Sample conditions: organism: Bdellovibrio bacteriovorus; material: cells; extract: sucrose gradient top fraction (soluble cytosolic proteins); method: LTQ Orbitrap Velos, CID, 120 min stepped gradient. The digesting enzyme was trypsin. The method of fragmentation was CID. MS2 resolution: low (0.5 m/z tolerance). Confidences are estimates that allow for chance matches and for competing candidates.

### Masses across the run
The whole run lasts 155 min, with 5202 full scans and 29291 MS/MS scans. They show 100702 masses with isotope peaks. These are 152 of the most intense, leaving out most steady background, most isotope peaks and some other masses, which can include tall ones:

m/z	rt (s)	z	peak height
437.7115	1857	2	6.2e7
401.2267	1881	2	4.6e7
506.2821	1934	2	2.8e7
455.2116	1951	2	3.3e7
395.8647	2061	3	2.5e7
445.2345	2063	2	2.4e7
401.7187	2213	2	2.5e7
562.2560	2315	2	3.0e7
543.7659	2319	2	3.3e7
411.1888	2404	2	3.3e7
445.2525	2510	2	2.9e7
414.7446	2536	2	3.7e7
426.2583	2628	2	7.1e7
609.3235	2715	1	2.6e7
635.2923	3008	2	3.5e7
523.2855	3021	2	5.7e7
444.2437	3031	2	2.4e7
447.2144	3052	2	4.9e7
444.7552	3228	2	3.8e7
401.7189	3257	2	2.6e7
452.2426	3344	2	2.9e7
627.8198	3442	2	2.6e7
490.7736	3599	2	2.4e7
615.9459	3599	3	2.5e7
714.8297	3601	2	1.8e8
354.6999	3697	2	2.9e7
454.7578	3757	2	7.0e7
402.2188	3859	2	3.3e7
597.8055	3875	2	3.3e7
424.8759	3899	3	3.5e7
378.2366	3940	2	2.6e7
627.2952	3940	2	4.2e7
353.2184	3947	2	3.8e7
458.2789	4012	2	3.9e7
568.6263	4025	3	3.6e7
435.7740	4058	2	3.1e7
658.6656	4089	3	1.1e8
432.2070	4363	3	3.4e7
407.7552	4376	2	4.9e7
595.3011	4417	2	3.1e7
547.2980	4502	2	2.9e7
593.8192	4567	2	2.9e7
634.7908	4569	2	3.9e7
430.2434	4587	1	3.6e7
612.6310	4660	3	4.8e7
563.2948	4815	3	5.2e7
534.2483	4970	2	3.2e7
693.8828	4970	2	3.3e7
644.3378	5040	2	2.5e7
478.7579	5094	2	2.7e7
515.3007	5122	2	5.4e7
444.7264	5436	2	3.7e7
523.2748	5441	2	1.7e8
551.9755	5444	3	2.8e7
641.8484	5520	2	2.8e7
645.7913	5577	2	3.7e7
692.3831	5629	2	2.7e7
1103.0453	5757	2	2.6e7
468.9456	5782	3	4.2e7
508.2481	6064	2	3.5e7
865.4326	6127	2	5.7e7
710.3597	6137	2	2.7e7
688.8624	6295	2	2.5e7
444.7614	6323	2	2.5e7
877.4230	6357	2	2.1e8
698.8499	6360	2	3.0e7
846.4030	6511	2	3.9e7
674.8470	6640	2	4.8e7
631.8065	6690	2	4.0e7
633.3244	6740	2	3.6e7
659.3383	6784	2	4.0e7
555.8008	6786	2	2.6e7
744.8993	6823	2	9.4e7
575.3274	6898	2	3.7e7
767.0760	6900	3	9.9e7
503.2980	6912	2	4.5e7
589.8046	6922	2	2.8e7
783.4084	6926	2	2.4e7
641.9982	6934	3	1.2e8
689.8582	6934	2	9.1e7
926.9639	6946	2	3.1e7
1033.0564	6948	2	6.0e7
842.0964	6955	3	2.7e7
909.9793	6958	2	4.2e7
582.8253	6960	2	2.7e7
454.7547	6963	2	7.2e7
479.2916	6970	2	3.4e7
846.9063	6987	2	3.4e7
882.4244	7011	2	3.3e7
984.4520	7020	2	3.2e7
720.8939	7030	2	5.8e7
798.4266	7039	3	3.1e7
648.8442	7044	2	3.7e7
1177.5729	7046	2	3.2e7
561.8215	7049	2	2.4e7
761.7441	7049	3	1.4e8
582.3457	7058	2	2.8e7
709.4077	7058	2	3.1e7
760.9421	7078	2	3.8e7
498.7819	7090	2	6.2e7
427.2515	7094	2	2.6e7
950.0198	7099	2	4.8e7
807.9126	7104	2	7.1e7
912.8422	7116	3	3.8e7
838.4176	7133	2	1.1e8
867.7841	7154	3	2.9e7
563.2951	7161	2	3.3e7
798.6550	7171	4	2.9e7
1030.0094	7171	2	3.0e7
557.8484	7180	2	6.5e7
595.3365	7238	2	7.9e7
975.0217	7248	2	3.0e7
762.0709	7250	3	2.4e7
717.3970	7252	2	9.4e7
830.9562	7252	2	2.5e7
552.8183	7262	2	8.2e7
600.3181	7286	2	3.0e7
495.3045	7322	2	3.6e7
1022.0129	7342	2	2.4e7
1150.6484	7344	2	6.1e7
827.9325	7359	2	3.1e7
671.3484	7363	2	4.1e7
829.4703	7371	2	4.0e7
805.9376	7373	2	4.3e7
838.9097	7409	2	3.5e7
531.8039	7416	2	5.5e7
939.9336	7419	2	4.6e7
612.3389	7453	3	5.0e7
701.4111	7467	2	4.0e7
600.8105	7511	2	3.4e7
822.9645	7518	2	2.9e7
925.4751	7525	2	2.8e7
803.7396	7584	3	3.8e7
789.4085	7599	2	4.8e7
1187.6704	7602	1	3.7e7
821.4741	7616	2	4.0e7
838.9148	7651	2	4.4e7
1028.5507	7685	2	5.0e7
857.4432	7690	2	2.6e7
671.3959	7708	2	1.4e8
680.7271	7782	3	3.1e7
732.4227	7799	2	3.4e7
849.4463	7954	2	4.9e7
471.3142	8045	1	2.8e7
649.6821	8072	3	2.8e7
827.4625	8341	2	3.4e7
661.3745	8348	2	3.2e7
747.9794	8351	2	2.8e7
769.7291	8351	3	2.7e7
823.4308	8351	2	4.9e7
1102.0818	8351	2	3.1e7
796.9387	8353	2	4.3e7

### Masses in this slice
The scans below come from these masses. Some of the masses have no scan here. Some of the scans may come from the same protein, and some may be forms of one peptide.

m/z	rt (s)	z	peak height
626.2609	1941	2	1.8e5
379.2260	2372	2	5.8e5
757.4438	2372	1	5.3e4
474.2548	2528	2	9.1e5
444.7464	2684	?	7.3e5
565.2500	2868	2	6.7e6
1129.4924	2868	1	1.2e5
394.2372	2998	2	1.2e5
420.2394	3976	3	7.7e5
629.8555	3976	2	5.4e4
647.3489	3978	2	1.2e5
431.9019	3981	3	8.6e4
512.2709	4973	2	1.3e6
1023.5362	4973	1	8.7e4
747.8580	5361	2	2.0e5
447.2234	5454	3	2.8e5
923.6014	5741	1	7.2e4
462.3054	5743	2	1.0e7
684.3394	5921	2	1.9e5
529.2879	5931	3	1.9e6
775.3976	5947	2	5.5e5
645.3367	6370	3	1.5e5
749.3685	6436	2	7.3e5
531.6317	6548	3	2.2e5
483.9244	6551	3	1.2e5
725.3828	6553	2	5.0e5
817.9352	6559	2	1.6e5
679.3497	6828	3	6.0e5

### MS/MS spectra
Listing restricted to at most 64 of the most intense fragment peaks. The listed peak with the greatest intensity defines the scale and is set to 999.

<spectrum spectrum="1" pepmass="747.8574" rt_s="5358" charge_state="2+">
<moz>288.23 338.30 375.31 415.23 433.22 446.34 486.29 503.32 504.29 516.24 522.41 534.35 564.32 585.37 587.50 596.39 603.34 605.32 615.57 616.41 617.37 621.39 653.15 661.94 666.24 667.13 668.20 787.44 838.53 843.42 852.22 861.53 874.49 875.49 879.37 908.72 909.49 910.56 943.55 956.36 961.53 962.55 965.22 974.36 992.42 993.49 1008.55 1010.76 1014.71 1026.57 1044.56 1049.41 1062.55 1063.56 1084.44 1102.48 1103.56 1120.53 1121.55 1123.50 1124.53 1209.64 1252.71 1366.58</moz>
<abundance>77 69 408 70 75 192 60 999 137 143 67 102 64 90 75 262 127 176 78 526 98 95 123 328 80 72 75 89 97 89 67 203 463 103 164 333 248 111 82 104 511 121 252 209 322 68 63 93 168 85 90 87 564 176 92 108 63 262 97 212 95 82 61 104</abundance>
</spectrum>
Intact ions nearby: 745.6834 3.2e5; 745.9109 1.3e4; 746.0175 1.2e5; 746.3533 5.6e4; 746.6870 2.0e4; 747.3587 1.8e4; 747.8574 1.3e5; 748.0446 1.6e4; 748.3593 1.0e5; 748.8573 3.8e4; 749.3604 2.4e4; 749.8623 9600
ID: GDLM[+15.9949]TSEELGASIR
Confidence in the match: almost certain, 99%
Ion assignments:
y2	288.23
y3	375.31
b4-H2O	415.23
b4	433.22
y4	446.34
y5-NH3	486.29
y5	503.32
y5 iso1	504.29
b5-H2O	516.24
b5	534.35
b6-H2O	603.34
y11++	605.32
y6	616.41
y6 iso1	617.37
b6	621.39
y12++	661.94
y8	874.49
y8 iso1	875.49
b8	879.37
y9-H2O	943.55
y9	961.53
y9 iso1	962.55
b9-H2O	974.36
b9	992.42
b9 iso1	993.49
y10-H2O	1044.56
b10	1049.41
y10	1062.55
y10 iso1	1063.56
b11-H2O	1102.48
b11-H2O iso1	1103.56
b11	1120.53
b11 iso1	1121.55
y11	1209.64

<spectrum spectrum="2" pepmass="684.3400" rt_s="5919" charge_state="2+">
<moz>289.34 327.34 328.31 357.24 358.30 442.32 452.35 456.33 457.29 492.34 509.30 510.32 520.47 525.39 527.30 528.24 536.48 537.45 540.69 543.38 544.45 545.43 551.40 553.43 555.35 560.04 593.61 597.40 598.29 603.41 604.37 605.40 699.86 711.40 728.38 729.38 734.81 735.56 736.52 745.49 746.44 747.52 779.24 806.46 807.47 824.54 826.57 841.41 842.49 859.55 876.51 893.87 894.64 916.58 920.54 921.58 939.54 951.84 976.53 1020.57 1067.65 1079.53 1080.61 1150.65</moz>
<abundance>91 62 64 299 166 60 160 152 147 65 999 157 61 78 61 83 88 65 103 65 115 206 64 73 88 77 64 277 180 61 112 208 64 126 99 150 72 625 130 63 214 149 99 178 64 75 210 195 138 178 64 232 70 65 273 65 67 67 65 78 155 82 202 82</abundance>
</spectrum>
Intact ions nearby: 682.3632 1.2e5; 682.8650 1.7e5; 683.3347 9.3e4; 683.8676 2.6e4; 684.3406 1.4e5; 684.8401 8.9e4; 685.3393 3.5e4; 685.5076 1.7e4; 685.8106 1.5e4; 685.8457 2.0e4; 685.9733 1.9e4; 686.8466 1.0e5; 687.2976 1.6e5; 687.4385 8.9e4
ID: SSIC[+57.0215]NAILGYNR
Confidence in the match: almost certain, 99%
Ion assignments:
y2	289.34
y3	452.35
y4-NH3	492.34
y4	509.30
y4 iso1	510.32
y10++	597.40
y5-H2O	604.37
y5-NH3 or a6	605.40
b7-H2O	728.38
b7-NH3	729.38
y6	735.56
y6 iso1	736.52
b7	746.44
y7	806.46
y7 iso1	807.47
b8-H2O	841.41
b8	859.55
b9	916.58
y8	920.54
y8 iso1	921.58
b10	1079.53
y9	1080.61

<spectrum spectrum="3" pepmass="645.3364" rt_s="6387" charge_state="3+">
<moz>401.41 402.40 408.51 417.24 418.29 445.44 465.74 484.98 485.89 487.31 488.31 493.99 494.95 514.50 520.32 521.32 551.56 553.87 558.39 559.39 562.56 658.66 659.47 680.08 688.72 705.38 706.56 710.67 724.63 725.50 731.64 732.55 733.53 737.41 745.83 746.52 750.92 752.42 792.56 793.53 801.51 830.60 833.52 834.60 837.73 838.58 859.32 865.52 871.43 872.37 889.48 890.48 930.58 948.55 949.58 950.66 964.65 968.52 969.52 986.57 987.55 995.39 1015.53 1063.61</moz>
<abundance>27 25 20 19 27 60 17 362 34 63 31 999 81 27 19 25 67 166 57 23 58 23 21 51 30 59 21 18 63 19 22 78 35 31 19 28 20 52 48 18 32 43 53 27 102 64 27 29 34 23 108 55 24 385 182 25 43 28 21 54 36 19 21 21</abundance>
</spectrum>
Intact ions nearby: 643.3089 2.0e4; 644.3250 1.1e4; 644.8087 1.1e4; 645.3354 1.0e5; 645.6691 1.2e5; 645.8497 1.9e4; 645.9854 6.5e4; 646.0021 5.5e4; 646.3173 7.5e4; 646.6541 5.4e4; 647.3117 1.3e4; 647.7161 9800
ID: KYDIVITDPPSFAPNEK
Confidence in the match: about even, 50%
Other candidates: KYDLVITDPPSFAPNEK - about even, 50%
Ion assignments, taking the likeliest candidate:
y9-H2O++	484.98
y4	487.31
y9++	493.99
b4	520.32
y5	558.39
y5 iso1	559.39
y6	705.38
y6 iso1	706.56
b6	732.55
b6 iso1	733.53
b7	833.52
b7 iso1	834.60
y8	889.48
y8 iso1	890.48
b8-H2O	930.58
b8	948.55
b8 iso1	949.58
y9	986.57
y9 iso1	987.55

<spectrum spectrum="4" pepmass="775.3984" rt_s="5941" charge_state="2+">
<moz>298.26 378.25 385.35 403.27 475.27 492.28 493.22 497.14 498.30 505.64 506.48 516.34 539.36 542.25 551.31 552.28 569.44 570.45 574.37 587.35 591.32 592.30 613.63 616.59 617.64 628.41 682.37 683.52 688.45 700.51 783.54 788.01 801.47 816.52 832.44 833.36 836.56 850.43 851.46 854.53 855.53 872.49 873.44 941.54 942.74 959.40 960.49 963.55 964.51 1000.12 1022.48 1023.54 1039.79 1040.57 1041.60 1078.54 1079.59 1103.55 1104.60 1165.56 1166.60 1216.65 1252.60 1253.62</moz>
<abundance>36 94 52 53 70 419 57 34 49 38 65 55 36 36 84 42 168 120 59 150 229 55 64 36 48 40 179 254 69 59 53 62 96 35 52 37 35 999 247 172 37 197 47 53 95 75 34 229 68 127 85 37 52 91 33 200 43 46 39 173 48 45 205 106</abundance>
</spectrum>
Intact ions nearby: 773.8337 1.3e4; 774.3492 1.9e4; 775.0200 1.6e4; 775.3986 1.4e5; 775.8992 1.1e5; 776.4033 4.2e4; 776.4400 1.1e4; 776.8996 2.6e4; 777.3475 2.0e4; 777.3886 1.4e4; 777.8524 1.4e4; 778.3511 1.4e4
ID: ALLSSDITASVNC[+57.0215]AK
Confidence in the match: almost certain, 99%
Ion assignments:
b3	298.26
y3	378.25
b4	385.35
y4-NH3	475.27
y4	492.28
y4 iso1	493.22
b6-H2O	569.44
b6	587.35
y5	591.32
y5 iso1	592.30
b7-H2O	682.37
y13++	683.52
b7	700.51
b8-H2O	783.54
b8	801.47
y8-H2O	832.44
y8	850.43
y8 iso1	851.46
b9-H2O	854.53
b9-H2O iso1	855.53
b9	872.49
b9 iso1	873.44
b10-H2O	941.54
b10	959.40
b10 iso1	960.49
y9	963.55
y9 iso1	964.51
b11-H2O	1040.57
b11-H2O iso1	1041.60
y10	1078.54
y10 iso1	1079.59
y11	1165.56
y11 iso1	1166.60
y12	1252.60
y12 iso1	1253.62

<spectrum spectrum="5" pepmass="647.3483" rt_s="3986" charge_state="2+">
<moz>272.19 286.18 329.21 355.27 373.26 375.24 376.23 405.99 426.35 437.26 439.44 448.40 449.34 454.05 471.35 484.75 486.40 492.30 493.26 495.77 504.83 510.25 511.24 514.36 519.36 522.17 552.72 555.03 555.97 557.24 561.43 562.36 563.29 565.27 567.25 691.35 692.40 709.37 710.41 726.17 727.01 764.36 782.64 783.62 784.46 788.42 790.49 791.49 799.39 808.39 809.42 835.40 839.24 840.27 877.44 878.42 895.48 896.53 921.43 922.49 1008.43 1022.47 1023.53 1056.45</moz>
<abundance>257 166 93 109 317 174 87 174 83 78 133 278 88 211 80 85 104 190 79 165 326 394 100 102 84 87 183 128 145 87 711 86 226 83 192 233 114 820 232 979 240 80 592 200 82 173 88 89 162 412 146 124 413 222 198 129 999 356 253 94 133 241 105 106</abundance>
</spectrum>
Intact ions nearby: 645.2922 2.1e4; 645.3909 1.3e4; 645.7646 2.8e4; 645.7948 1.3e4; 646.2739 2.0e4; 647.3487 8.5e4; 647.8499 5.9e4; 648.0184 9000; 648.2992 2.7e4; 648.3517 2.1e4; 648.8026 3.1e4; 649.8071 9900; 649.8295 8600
ID: GDLLSVQAHTPR
Confidence in the match: almost certain, 99%
Ion assignments:
y2	272.19
b3	286.18
y6++ or y3-H2O	355.27
y3	373.26
y8++	448.40
y4-H2O	492.30
y9++	504.83
y4	510.25
y4 iso1	511.24
y10++	561.43
y5-H2O	563.29
b6-H2O	567.25
y6-H2O	691.35
y6-H2O iso1	692.40
y6	709.37
y6 iso1	710.41
y7	808.39
y7 iso1	809.42
y8-H2O	877.44
y8	895.48
y8 iso1	896.53
b9	921.43
b9 iso1	922.49
y9	1008.43
b10	1022.47
b10 iso1	1023.53

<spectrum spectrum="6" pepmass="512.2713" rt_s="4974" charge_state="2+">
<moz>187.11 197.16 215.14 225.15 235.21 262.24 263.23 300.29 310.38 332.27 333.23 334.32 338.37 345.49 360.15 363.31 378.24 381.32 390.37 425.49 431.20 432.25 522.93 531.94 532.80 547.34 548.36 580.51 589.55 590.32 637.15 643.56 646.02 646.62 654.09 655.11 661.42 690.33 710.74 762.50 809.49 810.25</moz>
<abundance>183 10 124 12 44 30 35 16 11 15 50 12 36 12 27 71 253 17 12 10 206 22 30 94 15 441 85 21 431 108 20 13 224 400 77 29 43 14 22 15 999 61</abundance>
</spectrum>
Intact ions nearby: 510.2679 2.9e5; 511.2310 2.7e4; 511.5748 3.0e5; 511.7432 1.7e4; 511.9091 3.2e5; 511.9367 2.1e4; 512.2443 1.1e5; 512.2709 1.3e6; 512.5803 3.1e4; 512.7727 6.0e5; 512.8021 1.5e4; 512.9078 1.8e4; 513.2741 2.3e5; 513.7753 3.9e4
ID: DVYVAITDK
Confidence in the match: almost certain, 99%
Ion assignments:
a2	187.11
b2	215.14
y2	262.24
b3-H2O	360.15
y3	363.31
b3	378.24
y5	547.34
b5	548.36
y6	646.62
b6	661.42
b7	762.50
y7	809.49

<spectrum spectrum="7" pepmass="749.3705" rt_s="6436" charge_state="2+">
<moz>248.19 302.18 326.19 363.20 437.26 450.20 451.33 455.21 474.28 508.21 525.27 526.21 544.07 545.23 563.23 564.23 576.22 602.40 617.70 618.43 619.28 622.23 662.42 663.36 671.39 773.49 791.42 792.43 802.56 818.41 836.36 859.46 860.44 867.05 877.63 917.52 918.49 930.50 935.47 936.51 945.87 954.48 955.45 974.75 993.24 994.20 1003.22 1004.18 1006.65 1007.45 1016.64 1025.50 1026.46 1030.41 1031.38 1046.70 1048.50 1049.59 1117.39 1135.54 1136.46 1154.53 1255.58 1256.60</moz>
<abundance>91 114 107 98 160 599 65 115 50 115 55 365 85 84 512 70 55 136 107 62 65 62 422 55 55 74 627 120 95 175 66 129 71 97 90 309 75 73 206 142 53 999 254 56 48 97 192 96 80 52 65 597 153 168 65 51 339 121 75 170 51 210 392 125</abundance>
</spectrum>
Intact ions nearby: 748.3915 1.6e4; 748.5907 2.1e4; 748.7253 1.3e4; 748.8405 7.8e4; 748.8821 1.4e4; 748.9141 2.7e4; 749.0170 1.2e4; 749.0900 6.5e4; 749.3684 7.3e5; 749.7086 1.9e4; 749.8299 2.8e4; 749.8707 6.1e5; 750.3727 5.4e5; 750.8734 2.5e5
ID: EITEAYEVLSDTK
Confidence in the match: almost certain, 99%
Ion assignments:
y2	248.19
b3-H2O	326.19
y3	363.20
y4	450.20
y4 iso1	451.33
b4-H2O	455.21
b5-H2O	526.21
y5	563.23
y5 iso1	564.23
y11-H2O++	619.28
y6	662.42
y6 iso1	663.36
y7-H2O	773.49
y7	791.42
y7 iso1	792.43
b7-H2O	818.41
b7	836.36
b8	935.47
b8 iso1	936.51
y8	954.48
y8 iso1	955.45
y9	1025.50
y9 iso1	1026.46
b9-H2O	1030.41
b9-H2O iso1	1031.38
b9	1048.50
b9 iso1	1049.59
b10-H2O	1117.39
b10	1135.54
y10	1154.53
y11	1255.58
y11 iso1	1256.60

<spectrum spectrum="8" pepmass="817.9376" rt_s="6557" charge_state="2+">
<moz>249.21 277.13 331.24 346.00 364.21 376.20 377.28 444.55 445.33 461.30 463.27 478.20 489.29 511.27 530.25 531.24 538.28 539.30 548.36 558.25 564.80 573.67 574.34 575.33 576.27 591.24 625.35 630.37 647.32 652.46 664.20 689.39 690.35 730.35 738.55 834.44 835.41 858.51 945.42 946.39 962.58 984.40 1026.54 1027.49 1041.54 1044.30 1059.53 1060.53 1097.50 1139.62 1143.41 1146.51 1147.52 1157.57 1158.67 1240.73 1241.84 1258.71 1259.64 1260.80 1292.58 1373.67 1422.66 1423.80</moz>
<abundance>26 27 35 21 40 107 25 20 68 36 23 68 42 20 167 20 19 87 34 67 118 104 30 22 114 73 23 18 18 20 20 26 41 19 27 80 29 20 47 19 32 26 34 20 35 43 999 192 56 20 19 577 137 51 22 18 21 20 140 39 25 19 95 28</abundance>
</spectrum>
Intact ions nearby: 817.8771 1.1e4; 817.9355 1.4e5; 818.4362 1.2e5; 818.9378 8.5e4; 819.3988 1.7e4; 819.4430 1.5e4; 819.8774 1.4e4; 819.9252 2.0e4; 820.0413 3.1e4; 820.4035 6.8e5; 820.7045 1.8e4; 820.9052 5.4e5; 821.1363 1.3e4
ID: VIYLSPQGSVLTDDK
Confidence in the match: almost certain, 99%
Ion assignments:
b3	376.20
a4	461.30
y4	478.20
b4	489.29
y10++	530.25
a5	548.36
b5-H2O	558.25
y11-H2O++	564.80
y11++	573.67
b5	576.27
y5	591.24
y6	690.35
y8	834.44
y8 iso1	835.41
b8	858.51
y9	962.58
b10-H2O	1026.54
y10-H2O	1041.54
y10	1059.53
y10 iso1	1060.53
b11-H2O	1139.62
y11	1146.51
y11 iso1	1147.52
b11	1157.57
b11 iso1	1158.67
b12-H2O	1240.73
b12	1258.71
y12	1259.64
y12 iso1	1260.80
b13	1373.67
y13	1422.66
y13 iso1	1423.80

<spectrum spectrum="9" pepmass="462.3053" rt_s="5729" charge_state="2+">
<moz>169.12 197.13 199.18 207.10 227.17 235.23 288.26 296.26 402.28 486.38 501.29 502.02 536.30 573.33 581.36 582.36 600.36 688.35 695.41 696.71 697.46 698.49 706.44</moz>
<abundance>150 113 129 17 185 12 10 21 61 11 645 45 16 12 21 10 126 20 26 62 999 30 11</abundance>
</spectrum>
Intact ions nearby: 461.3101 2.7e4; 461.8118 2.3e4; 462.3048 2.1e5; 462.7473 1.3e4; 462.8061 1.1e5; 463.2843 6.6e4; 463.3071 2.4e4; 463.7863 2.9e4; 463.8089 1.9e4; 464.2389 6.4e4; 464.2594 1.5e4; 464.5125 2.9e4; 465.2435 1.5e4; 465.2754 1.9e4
ID: IIPVVNLR
Confidence in the match: almost certain, 99%
Ion assignments:
a2	199.18
b2	227.17
y2	288.26
a3	296.26
y3	402.28
y4	501.29
y5	600.36
y6	697.46
y6 iso1	698.49

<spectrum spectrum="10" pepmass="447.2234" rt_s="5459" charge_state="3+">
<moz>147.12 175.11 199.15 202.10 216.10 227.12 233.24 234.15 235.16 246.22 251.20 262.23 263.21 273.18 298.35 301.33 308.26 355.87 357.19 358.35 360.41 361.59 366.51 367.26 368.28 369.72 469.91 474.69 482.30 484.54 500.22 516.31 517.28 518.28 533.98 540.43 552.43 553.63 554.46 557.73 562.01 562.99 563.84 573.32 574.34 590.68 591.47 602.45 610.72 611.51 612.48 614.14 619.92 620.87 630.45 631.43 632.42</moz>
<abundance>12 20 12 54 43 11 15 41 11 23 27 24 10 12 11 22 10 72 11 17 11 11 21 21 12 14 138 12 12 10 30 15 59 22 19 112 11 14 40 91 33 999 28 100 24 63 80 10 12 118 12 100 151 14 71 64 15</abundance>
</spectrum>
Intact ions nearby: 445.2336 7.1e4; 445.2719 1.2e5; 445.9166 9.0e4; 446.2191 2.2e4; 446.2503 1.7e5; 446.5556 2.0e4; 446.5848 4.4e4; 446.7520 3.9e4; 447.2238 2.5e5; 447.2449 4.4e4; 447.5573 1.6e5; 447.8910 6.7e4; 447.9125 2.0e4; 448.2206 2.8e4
ID: TNWDLHGMPIR
Confidence in the match: almost certain, 99%
Ion assignments:
b2	216.10
y6++	355.87
y3-H2O	367.26
b4-NH3	500.22
b4	517.28
b4 iso1	518.28
y9++	562.99
y5	573.32
y5 iso1	574.34
y10++	619.92
b5	630.45

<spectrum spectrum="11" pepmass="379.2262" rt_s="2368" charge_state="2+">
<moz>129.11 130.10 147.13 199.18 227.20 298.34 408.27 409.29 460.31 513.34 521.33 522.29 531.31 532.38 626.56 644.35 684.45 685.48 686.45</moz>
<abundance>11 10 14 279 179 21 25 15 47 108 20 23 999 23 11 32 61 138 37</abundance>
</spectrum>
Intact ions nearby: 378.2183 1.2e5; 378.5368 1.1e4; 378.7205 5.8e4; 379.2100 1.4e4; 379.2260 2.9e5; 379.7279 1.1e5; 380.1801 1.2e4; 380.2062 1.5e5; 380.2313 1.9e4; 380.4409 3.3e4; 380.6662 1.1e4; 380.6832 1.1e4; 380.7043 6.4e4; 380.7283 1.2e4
ID: LIATPDK
Confidence in the match: highly likely, 95%
Ion assignments:
y1-H2O	129.11
y1	147.13
a2	199.18
b2	227.20
b3	298.34
y4	460.31
y5-H2O	513.34
y5	531.31
y5 iso1	532.38
y6	644.35

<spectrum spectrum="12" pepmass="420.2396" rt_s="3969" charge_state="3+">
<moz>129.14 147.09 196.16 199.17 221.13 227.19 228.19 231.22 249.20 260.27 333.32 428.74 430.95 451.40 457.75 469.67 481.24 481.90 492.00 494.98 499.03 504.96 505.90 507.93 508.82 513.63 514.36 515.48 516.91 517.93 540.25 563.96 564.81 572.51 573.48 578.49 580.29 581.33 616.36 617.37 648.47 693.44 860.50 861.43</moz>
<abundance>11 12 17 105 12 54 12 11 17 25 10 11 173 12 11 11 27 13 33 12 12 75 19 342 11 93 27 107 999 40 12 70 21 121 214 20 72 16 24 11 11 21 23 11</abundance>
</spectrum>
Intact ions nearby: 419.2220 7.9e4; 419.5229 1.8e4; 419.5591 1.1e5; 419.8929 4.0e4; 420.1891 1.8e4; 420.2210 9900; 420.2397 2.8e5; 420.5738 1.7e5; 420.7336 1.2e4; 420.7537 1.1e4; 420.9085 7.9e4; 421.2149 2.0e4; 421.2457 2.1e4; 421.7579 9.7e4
ID: LIATPDKEPFK
Confidence in the match: almost certain, 99%
Ion assignments:
a2	199.17
b2	227.19
y7++	430.95
y8++	481.24
y9-H2O++	507.93
y9++	516.91
y10++	573.48
y7	860.50
y7 iso1	861.43

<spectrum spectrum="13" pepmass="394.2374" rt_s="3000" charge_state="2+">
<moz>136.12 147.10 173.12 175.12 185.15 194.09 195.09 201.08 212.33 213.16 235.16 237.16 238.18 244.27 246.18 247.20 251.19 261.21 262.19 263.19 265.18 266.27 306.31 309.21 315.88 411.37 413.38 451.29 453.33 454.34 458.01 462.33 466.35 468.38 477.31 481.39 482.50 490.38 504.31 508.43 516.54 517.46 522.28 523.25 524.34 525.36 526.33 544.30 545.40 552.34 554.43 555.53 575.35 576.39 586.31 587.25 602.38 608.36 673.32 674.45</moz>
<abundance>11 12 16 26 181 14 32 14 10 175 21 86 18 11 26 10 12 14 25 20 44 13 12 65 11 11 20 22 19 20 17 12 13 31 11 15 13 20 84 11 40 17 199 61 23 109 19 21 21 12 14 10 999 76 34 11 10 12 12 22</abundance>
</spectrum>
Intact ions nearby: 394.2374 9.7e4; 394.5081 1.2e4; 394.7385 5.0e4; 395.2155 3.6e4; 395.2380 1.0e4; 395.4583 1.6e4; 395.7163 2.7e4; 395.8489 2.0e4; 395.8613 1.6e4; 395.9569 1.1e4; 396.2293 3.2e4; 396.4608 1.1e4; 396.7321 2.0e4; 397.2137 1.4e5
ID: LVAEISR
Confidence in the match: more likely than not, 75%
Other candidates: VLAEISR - less likely, 15%
Ion assignments, taking the likeliest candidate:
y1	175.12
a2	185.15
b2-H2O	195.09
b2	213.16
y2	262.19
b4	413.38
y4	504.31
y5	575.35
y5 iso1	576.39
y6	674.45

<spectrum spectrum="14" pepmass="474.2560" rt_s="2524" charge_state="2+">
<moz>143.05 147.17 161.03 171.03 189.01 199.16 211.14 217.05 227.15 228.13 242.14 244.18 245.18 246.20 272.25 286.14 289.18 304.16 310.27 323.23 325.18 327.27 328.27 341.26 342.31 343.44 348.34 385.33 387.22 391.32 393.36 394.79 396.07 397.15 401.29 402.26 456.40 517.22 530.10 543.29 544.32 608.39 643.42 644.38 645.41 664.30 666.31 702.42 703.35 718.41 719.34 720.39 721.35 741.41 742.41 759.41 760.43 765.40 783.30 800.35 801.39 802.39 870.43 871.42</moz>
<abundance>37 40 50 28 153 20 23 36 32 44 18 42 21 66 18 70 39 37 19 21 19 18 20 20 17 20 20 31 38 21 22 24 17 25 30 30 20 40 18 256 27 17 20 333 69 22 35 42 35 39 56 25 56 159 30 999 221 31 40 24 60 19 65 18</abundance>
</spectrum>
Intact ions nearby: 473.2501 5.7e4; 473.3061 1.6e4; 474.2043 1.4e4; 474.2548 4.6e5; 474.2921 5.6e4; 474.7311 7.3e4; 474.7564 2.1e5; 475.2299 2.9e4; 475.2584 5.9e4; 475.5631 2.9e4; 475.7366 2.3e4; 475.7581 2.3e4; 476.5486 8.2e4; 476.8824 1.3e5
ID: STDTSPLVK
Confidence in the match: almost certain, 99%
Ion assignments:
y1	147.17
a2	161.03
b2-H2O	171.03
b2	189.01
y2-H2O	228.13
y2	246.20
b3-H2O	286.14
b3	304.16
y3-H2O	341.26
b4-H2O	387.22
y5	543.29
y5 iso1	544.32
y6	644.38
y6 iso1	645.41
b7	702.42
y7-H2O	741.41
y7	759.41
y7 iso1	760.43
b8-H2O	783.30
b8	801.39
b8 iso1	802.39

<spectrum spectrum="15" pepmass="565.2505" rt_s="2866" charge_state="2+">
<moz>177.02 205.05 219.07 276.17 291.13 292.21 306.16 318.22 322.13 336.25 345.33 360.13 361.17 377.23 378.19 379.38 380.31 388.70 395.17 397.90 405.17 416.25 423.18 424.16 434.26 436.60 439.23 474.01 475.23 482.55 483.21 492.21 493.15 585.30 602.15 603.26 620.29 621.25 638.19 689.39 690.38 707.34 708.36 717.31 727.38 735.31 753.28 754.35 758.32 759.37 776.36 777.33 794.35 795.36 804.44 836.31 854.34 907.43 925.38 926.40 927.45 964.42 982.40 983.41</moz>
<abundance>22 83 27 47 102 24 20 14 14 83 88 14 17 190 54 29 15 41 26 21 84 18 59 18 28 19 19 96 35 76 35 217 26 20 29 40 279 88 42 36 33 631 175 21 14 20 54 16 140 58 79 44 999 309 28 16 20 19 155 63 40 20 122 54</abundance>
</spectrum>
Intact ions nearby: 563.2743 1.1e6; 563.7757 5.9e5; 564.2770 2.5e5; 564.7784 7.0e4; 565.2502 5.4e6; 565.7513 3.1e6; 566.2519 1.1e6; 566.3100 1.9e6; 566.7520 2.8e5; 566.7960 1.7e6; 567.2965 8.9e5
ID: FGMSSQDTTR
Confidence in the match: almost certain, 99%
Ion assignments:
a2	177.02
b2	205.05
y2	276.17
b3	336.25
y6-H2O++	345.33
y3	377.23
y3 iso1	378.19
a4	395.17
b4-H2O	405.17
b4	423.18
b4 iso1	424.16
y4	492.21
y4 iso1	493.15
y5-NH3	603.26
y5	620.29
b6	638.19
y6-H2O	689.39
y6	707.34
y6 iso1	708.36
b7-H2O	735.31
b7	753.28
b7 iso1	754.35
y7-H2O	776.36
y7	794.35
y7 iso1	795.36
b8-H2O	836.31
b8	854.34
y8-H2O	907.43
y8	925.38
y8 iso1	926.40
y9-H2O	964.42
y9	982.40
y9 iso1	983.41

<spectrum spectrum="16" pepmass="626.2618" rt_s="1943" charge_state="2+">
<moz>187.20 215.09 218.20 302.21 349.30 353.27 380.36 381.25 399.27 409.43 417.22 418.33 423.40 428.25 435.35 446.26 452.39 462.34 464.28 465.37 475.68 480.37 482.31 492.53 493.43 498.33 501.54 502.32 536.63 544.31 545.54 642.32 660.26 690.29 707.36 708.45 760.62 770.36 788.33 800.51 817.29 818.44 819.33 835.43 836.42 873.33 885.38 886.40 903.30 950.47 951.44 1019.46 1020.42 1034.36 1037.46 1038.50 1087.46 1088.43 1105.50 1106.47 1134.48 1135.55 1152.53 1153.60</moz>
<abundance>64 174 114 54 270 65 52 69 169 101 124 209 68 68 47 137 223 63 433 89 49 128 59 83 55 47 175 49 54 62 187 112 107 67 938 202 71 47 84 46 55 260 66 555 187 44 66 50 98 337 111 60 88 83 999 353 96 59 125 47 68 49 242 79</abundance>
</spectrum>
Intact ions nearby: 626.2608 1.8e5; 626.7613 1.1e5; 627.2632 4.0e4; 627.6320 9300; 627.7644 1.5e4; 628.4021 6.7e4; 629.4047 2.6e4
ID: VDSDQDQDMAK
Confidence in the match: almost certain, 99%
Ion assignments:
a2	187.20
b2	215.09
y2	218.20
b3	302.21
y3	349.30
b4-H2O	399.27
y7-H2O++	409.43
b4	417.22
y7++	418.33
y4-H2O	446.26
y4	464.28
y4 iso1	465.37
y8++	475.68
b6-H2O	642.32
b6	660.26
y6-NH3	690.29
y6	707.36
y6 iso1	708.45
b7-H2O	770.36
b7	788.33
y7-NH3	818.44
y7-NH3 iso1	819.33
y7	835.43
y7 iso1	836.42
b8-H2O	885.38
b8	903.30
y8	950.47
y8 iso1	951.44
y9-H2O	1019.46
y9-NH3	1020.42
b9	1034.36
y9	1037.46
y9 iso1	1038.50
b10-H2O	1087.46
b10	1105.50
b10 iso1	1106.47
y10-H2O	1134.48
y10	1152.53
y10 iso1	1153.60

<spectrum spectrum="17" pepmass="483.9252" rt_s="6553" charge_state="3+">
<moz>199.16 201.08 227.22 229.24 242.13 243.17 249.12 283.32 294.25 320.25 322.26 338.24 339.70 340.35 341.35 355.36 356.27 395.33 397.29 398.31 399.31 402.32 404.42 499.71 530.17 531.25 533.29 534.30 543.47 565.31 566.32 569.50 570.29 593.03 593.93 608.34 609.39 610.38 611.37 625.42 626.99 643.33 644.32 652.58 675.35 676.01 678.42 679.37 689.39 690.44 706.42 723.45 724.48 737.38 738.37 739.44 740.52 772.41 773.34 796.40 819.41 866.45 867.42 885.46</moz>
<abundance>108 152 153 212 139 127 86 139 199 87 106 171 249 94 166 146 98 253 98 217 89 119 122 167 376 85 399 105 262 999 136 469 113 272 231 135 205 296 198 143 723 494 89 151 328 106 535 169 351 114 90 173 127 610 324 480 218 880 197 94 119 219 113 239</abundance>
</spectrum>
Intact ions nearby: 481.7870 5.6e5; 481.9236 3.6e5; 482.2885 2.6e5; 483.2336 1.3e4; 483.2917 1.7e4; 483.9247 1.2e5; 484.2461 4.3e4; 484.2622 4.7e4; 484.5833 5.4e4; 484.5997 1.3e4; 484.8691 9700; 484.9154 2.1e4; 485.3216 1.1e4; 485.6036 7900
ID: REEDLEIISAFK
Confidence in the match: almost certain, 99%
Ion assignments:
y5++	283.32
y2	294.25
b5++	322.26
y6++	339.70
y7++	404.42
b8++	499.71
b4	530.17
b4 iso1	531.25
b9++	543.47
y5	565.31
y5 iso1	566.32
b5	643.33
b5 iso1	644.32
b11++	652.58
y6	678.42
y6 iso1	679.37
b6	772.41
b6 iso1	773.34
b7	885.46

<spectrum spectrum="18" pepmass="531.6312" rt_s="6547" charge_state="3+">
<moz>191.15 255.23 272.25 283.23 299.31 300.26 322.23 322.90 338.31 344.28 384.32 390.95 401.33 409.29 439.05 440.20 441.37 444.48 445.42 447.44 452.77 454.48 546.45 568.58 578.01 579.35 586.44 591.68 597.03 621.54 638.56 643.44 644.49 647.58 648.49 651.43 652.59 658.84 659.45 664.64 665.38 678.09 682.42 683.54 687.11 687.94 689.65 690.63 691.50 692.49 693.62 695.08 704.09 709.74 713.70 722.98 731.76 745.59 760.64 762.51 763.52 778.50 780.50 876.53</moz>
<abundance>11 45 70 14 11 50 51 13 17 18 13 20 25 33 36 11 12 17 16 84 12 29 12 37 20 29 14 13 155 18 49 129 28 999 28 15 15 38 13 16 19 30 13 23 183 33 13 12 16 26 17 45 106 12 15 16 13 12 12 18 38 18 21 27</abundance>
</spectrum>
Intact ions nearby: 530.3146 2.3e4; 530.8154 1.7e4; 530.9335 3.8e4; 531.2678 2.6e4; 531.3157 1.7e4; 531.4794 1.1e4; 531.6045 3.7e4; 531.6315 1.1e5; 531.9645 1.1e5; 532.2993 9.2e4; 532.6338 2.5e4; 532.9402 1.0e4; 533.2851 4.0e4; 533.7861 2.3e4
ID: WLTGIEIHPGATLGK
Confidence in the match: almost certain, 99%
Ion assignments:
a2	272.25
y7++	322.23
y9++	447.44
y11++	568.58
b11-H2O++	579.35
y12++	597.03
y7	643.44
y7 iso1	644.49
y13++	647.58
y14++	704.09
y8	780.50
y9-NH3	876.53

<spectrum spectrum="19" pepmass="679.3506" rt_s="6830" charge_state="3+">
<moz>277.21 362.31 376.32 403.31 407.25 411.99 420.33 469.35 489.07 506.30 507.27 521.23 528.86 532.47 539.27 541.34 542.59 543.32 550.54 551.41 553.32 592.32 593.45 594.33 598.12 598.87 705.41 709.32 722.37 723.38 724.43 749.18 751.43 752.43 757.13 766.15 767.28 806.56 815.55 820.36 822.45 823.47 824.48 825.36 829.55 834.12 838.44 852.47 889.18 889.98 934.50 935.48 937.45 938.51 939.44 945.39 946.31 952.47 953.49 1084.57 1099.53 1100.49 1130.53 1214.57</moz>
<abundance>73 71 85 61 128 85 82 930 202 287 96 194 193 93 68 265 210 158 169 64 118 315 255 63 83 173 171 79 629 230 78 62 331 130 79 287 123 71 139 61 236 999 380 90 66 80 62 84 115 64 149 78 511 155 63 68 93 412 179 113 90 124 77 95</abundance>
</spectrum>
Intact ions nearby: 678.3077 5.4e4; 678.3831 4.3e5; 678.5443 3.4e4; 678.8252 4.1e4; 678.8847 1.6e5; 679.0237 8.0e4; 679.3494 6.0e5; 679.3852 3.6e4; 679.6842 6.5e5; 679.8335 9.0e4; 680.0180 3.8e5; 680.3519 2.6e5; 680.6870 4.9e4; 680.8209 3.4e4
ID: unidentified

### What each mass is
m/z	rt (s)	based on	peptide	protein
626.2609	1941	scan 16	VDSDQDQDMAK	engA
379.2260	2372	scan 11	LIATPDK	Transcriptional regulator (Q6MNS4)
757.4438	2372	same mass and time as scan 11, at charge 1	LIATPDK	Transcriptional regulator (Q6MNS4)
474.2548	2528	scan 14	STDTSPLVK	dnaJ
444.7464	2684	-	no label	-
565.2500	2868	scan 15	FGMSSQDTTR	cheW
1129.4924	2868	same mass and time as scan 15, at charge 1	FGMSSQDTTR	cheW
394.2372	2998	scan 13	LVAEISR (uncertain)	cysE, if the peptide is right
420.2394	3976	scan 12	LIATPDKEPFK	Transcriptional regulator (Q6MNS4)
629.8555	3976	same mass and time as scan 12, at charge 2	LIATPDKEPFK	Transcriptional regulator (Q6MNS4)
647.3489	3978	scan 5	GDLLSVQAHTPR	trmD
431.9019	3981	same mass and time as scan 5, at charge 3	GDLLSVQAHTPR	trmD
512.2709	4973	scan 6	DVYVAITDK	Transcriptional regulator (Q6MNS4)
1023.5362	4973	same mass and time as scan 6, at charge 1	DVYVAITDK	Transcriptional regulator (Q6MNS4)
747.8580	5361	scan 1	GDLM[+15.9949]TSEELGASIR	Transcriptional regulator (Q6MNS4)
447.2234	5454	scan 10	TNWDLHGMPIR	engA
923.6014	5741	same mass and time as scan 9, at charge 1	IIPVVNLR	cheW
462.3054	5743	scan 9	IIPVVNLR	cheW
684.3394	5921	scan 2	SSIC[+57.0215]NAILGYNR	engA
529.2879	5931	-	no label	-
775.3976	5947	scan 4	ALLSSDITASVNC[+57.0215]AK	LYZ of Gallus gallus, a contaminant
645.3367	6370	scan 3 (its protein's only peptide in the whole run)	KYDIVITDPPSFAPNEK (I or L uncertain)	Putative methyltransferase (Q6MPD1) (rests on one peptide)
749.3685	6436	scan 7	EITEAYEVLSDTK	dnaJ
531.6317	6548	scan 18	WLTGIEIHPGATLGK	cysE
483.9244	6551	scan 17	REEDLEIISAFK	engA
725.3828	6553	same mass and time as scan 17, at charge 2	REEDLEIISAFK	engA
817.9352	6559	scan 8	VIYLSPQGSVLTDDK	trmD
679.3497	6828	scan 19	no label	-

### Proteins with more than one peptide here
- Scans 1, 6, 11 and 12: 4 peptides of Transcriptional regulator (Bd1163, Q6MNS4). These scans cover residues 21-34, 76-84 and 86-96 of its 137 residues.
- Scans 2, 10, 16 and 17: 4 peptides of GTPase Der (engA, Q6MLR3). These scans cover residues 128-138, 194-205, 244-255 and 425-435 of its 449 residues.
- Scans 5 and 8: 2 peptides of tRNA (guanine-N(1)-)-methyltransferase (trmD, Q6ML97). These scans cover residues 29-40 and 82-96 of its 275 residues.
- Scans 7 and 14: 2 peptides of Chaperone protein DnaJ (dnaJ, Q6MGQ2). These scans cover residues 49-61 and 313-321 of its 335 residues.
- Scans 9 and 15: 2 peptides of Purine-binding chemotaxis protein CheW (cheW, Q6MHR9). These scans cover residues 59-66 and 69-78 of its 165 residues.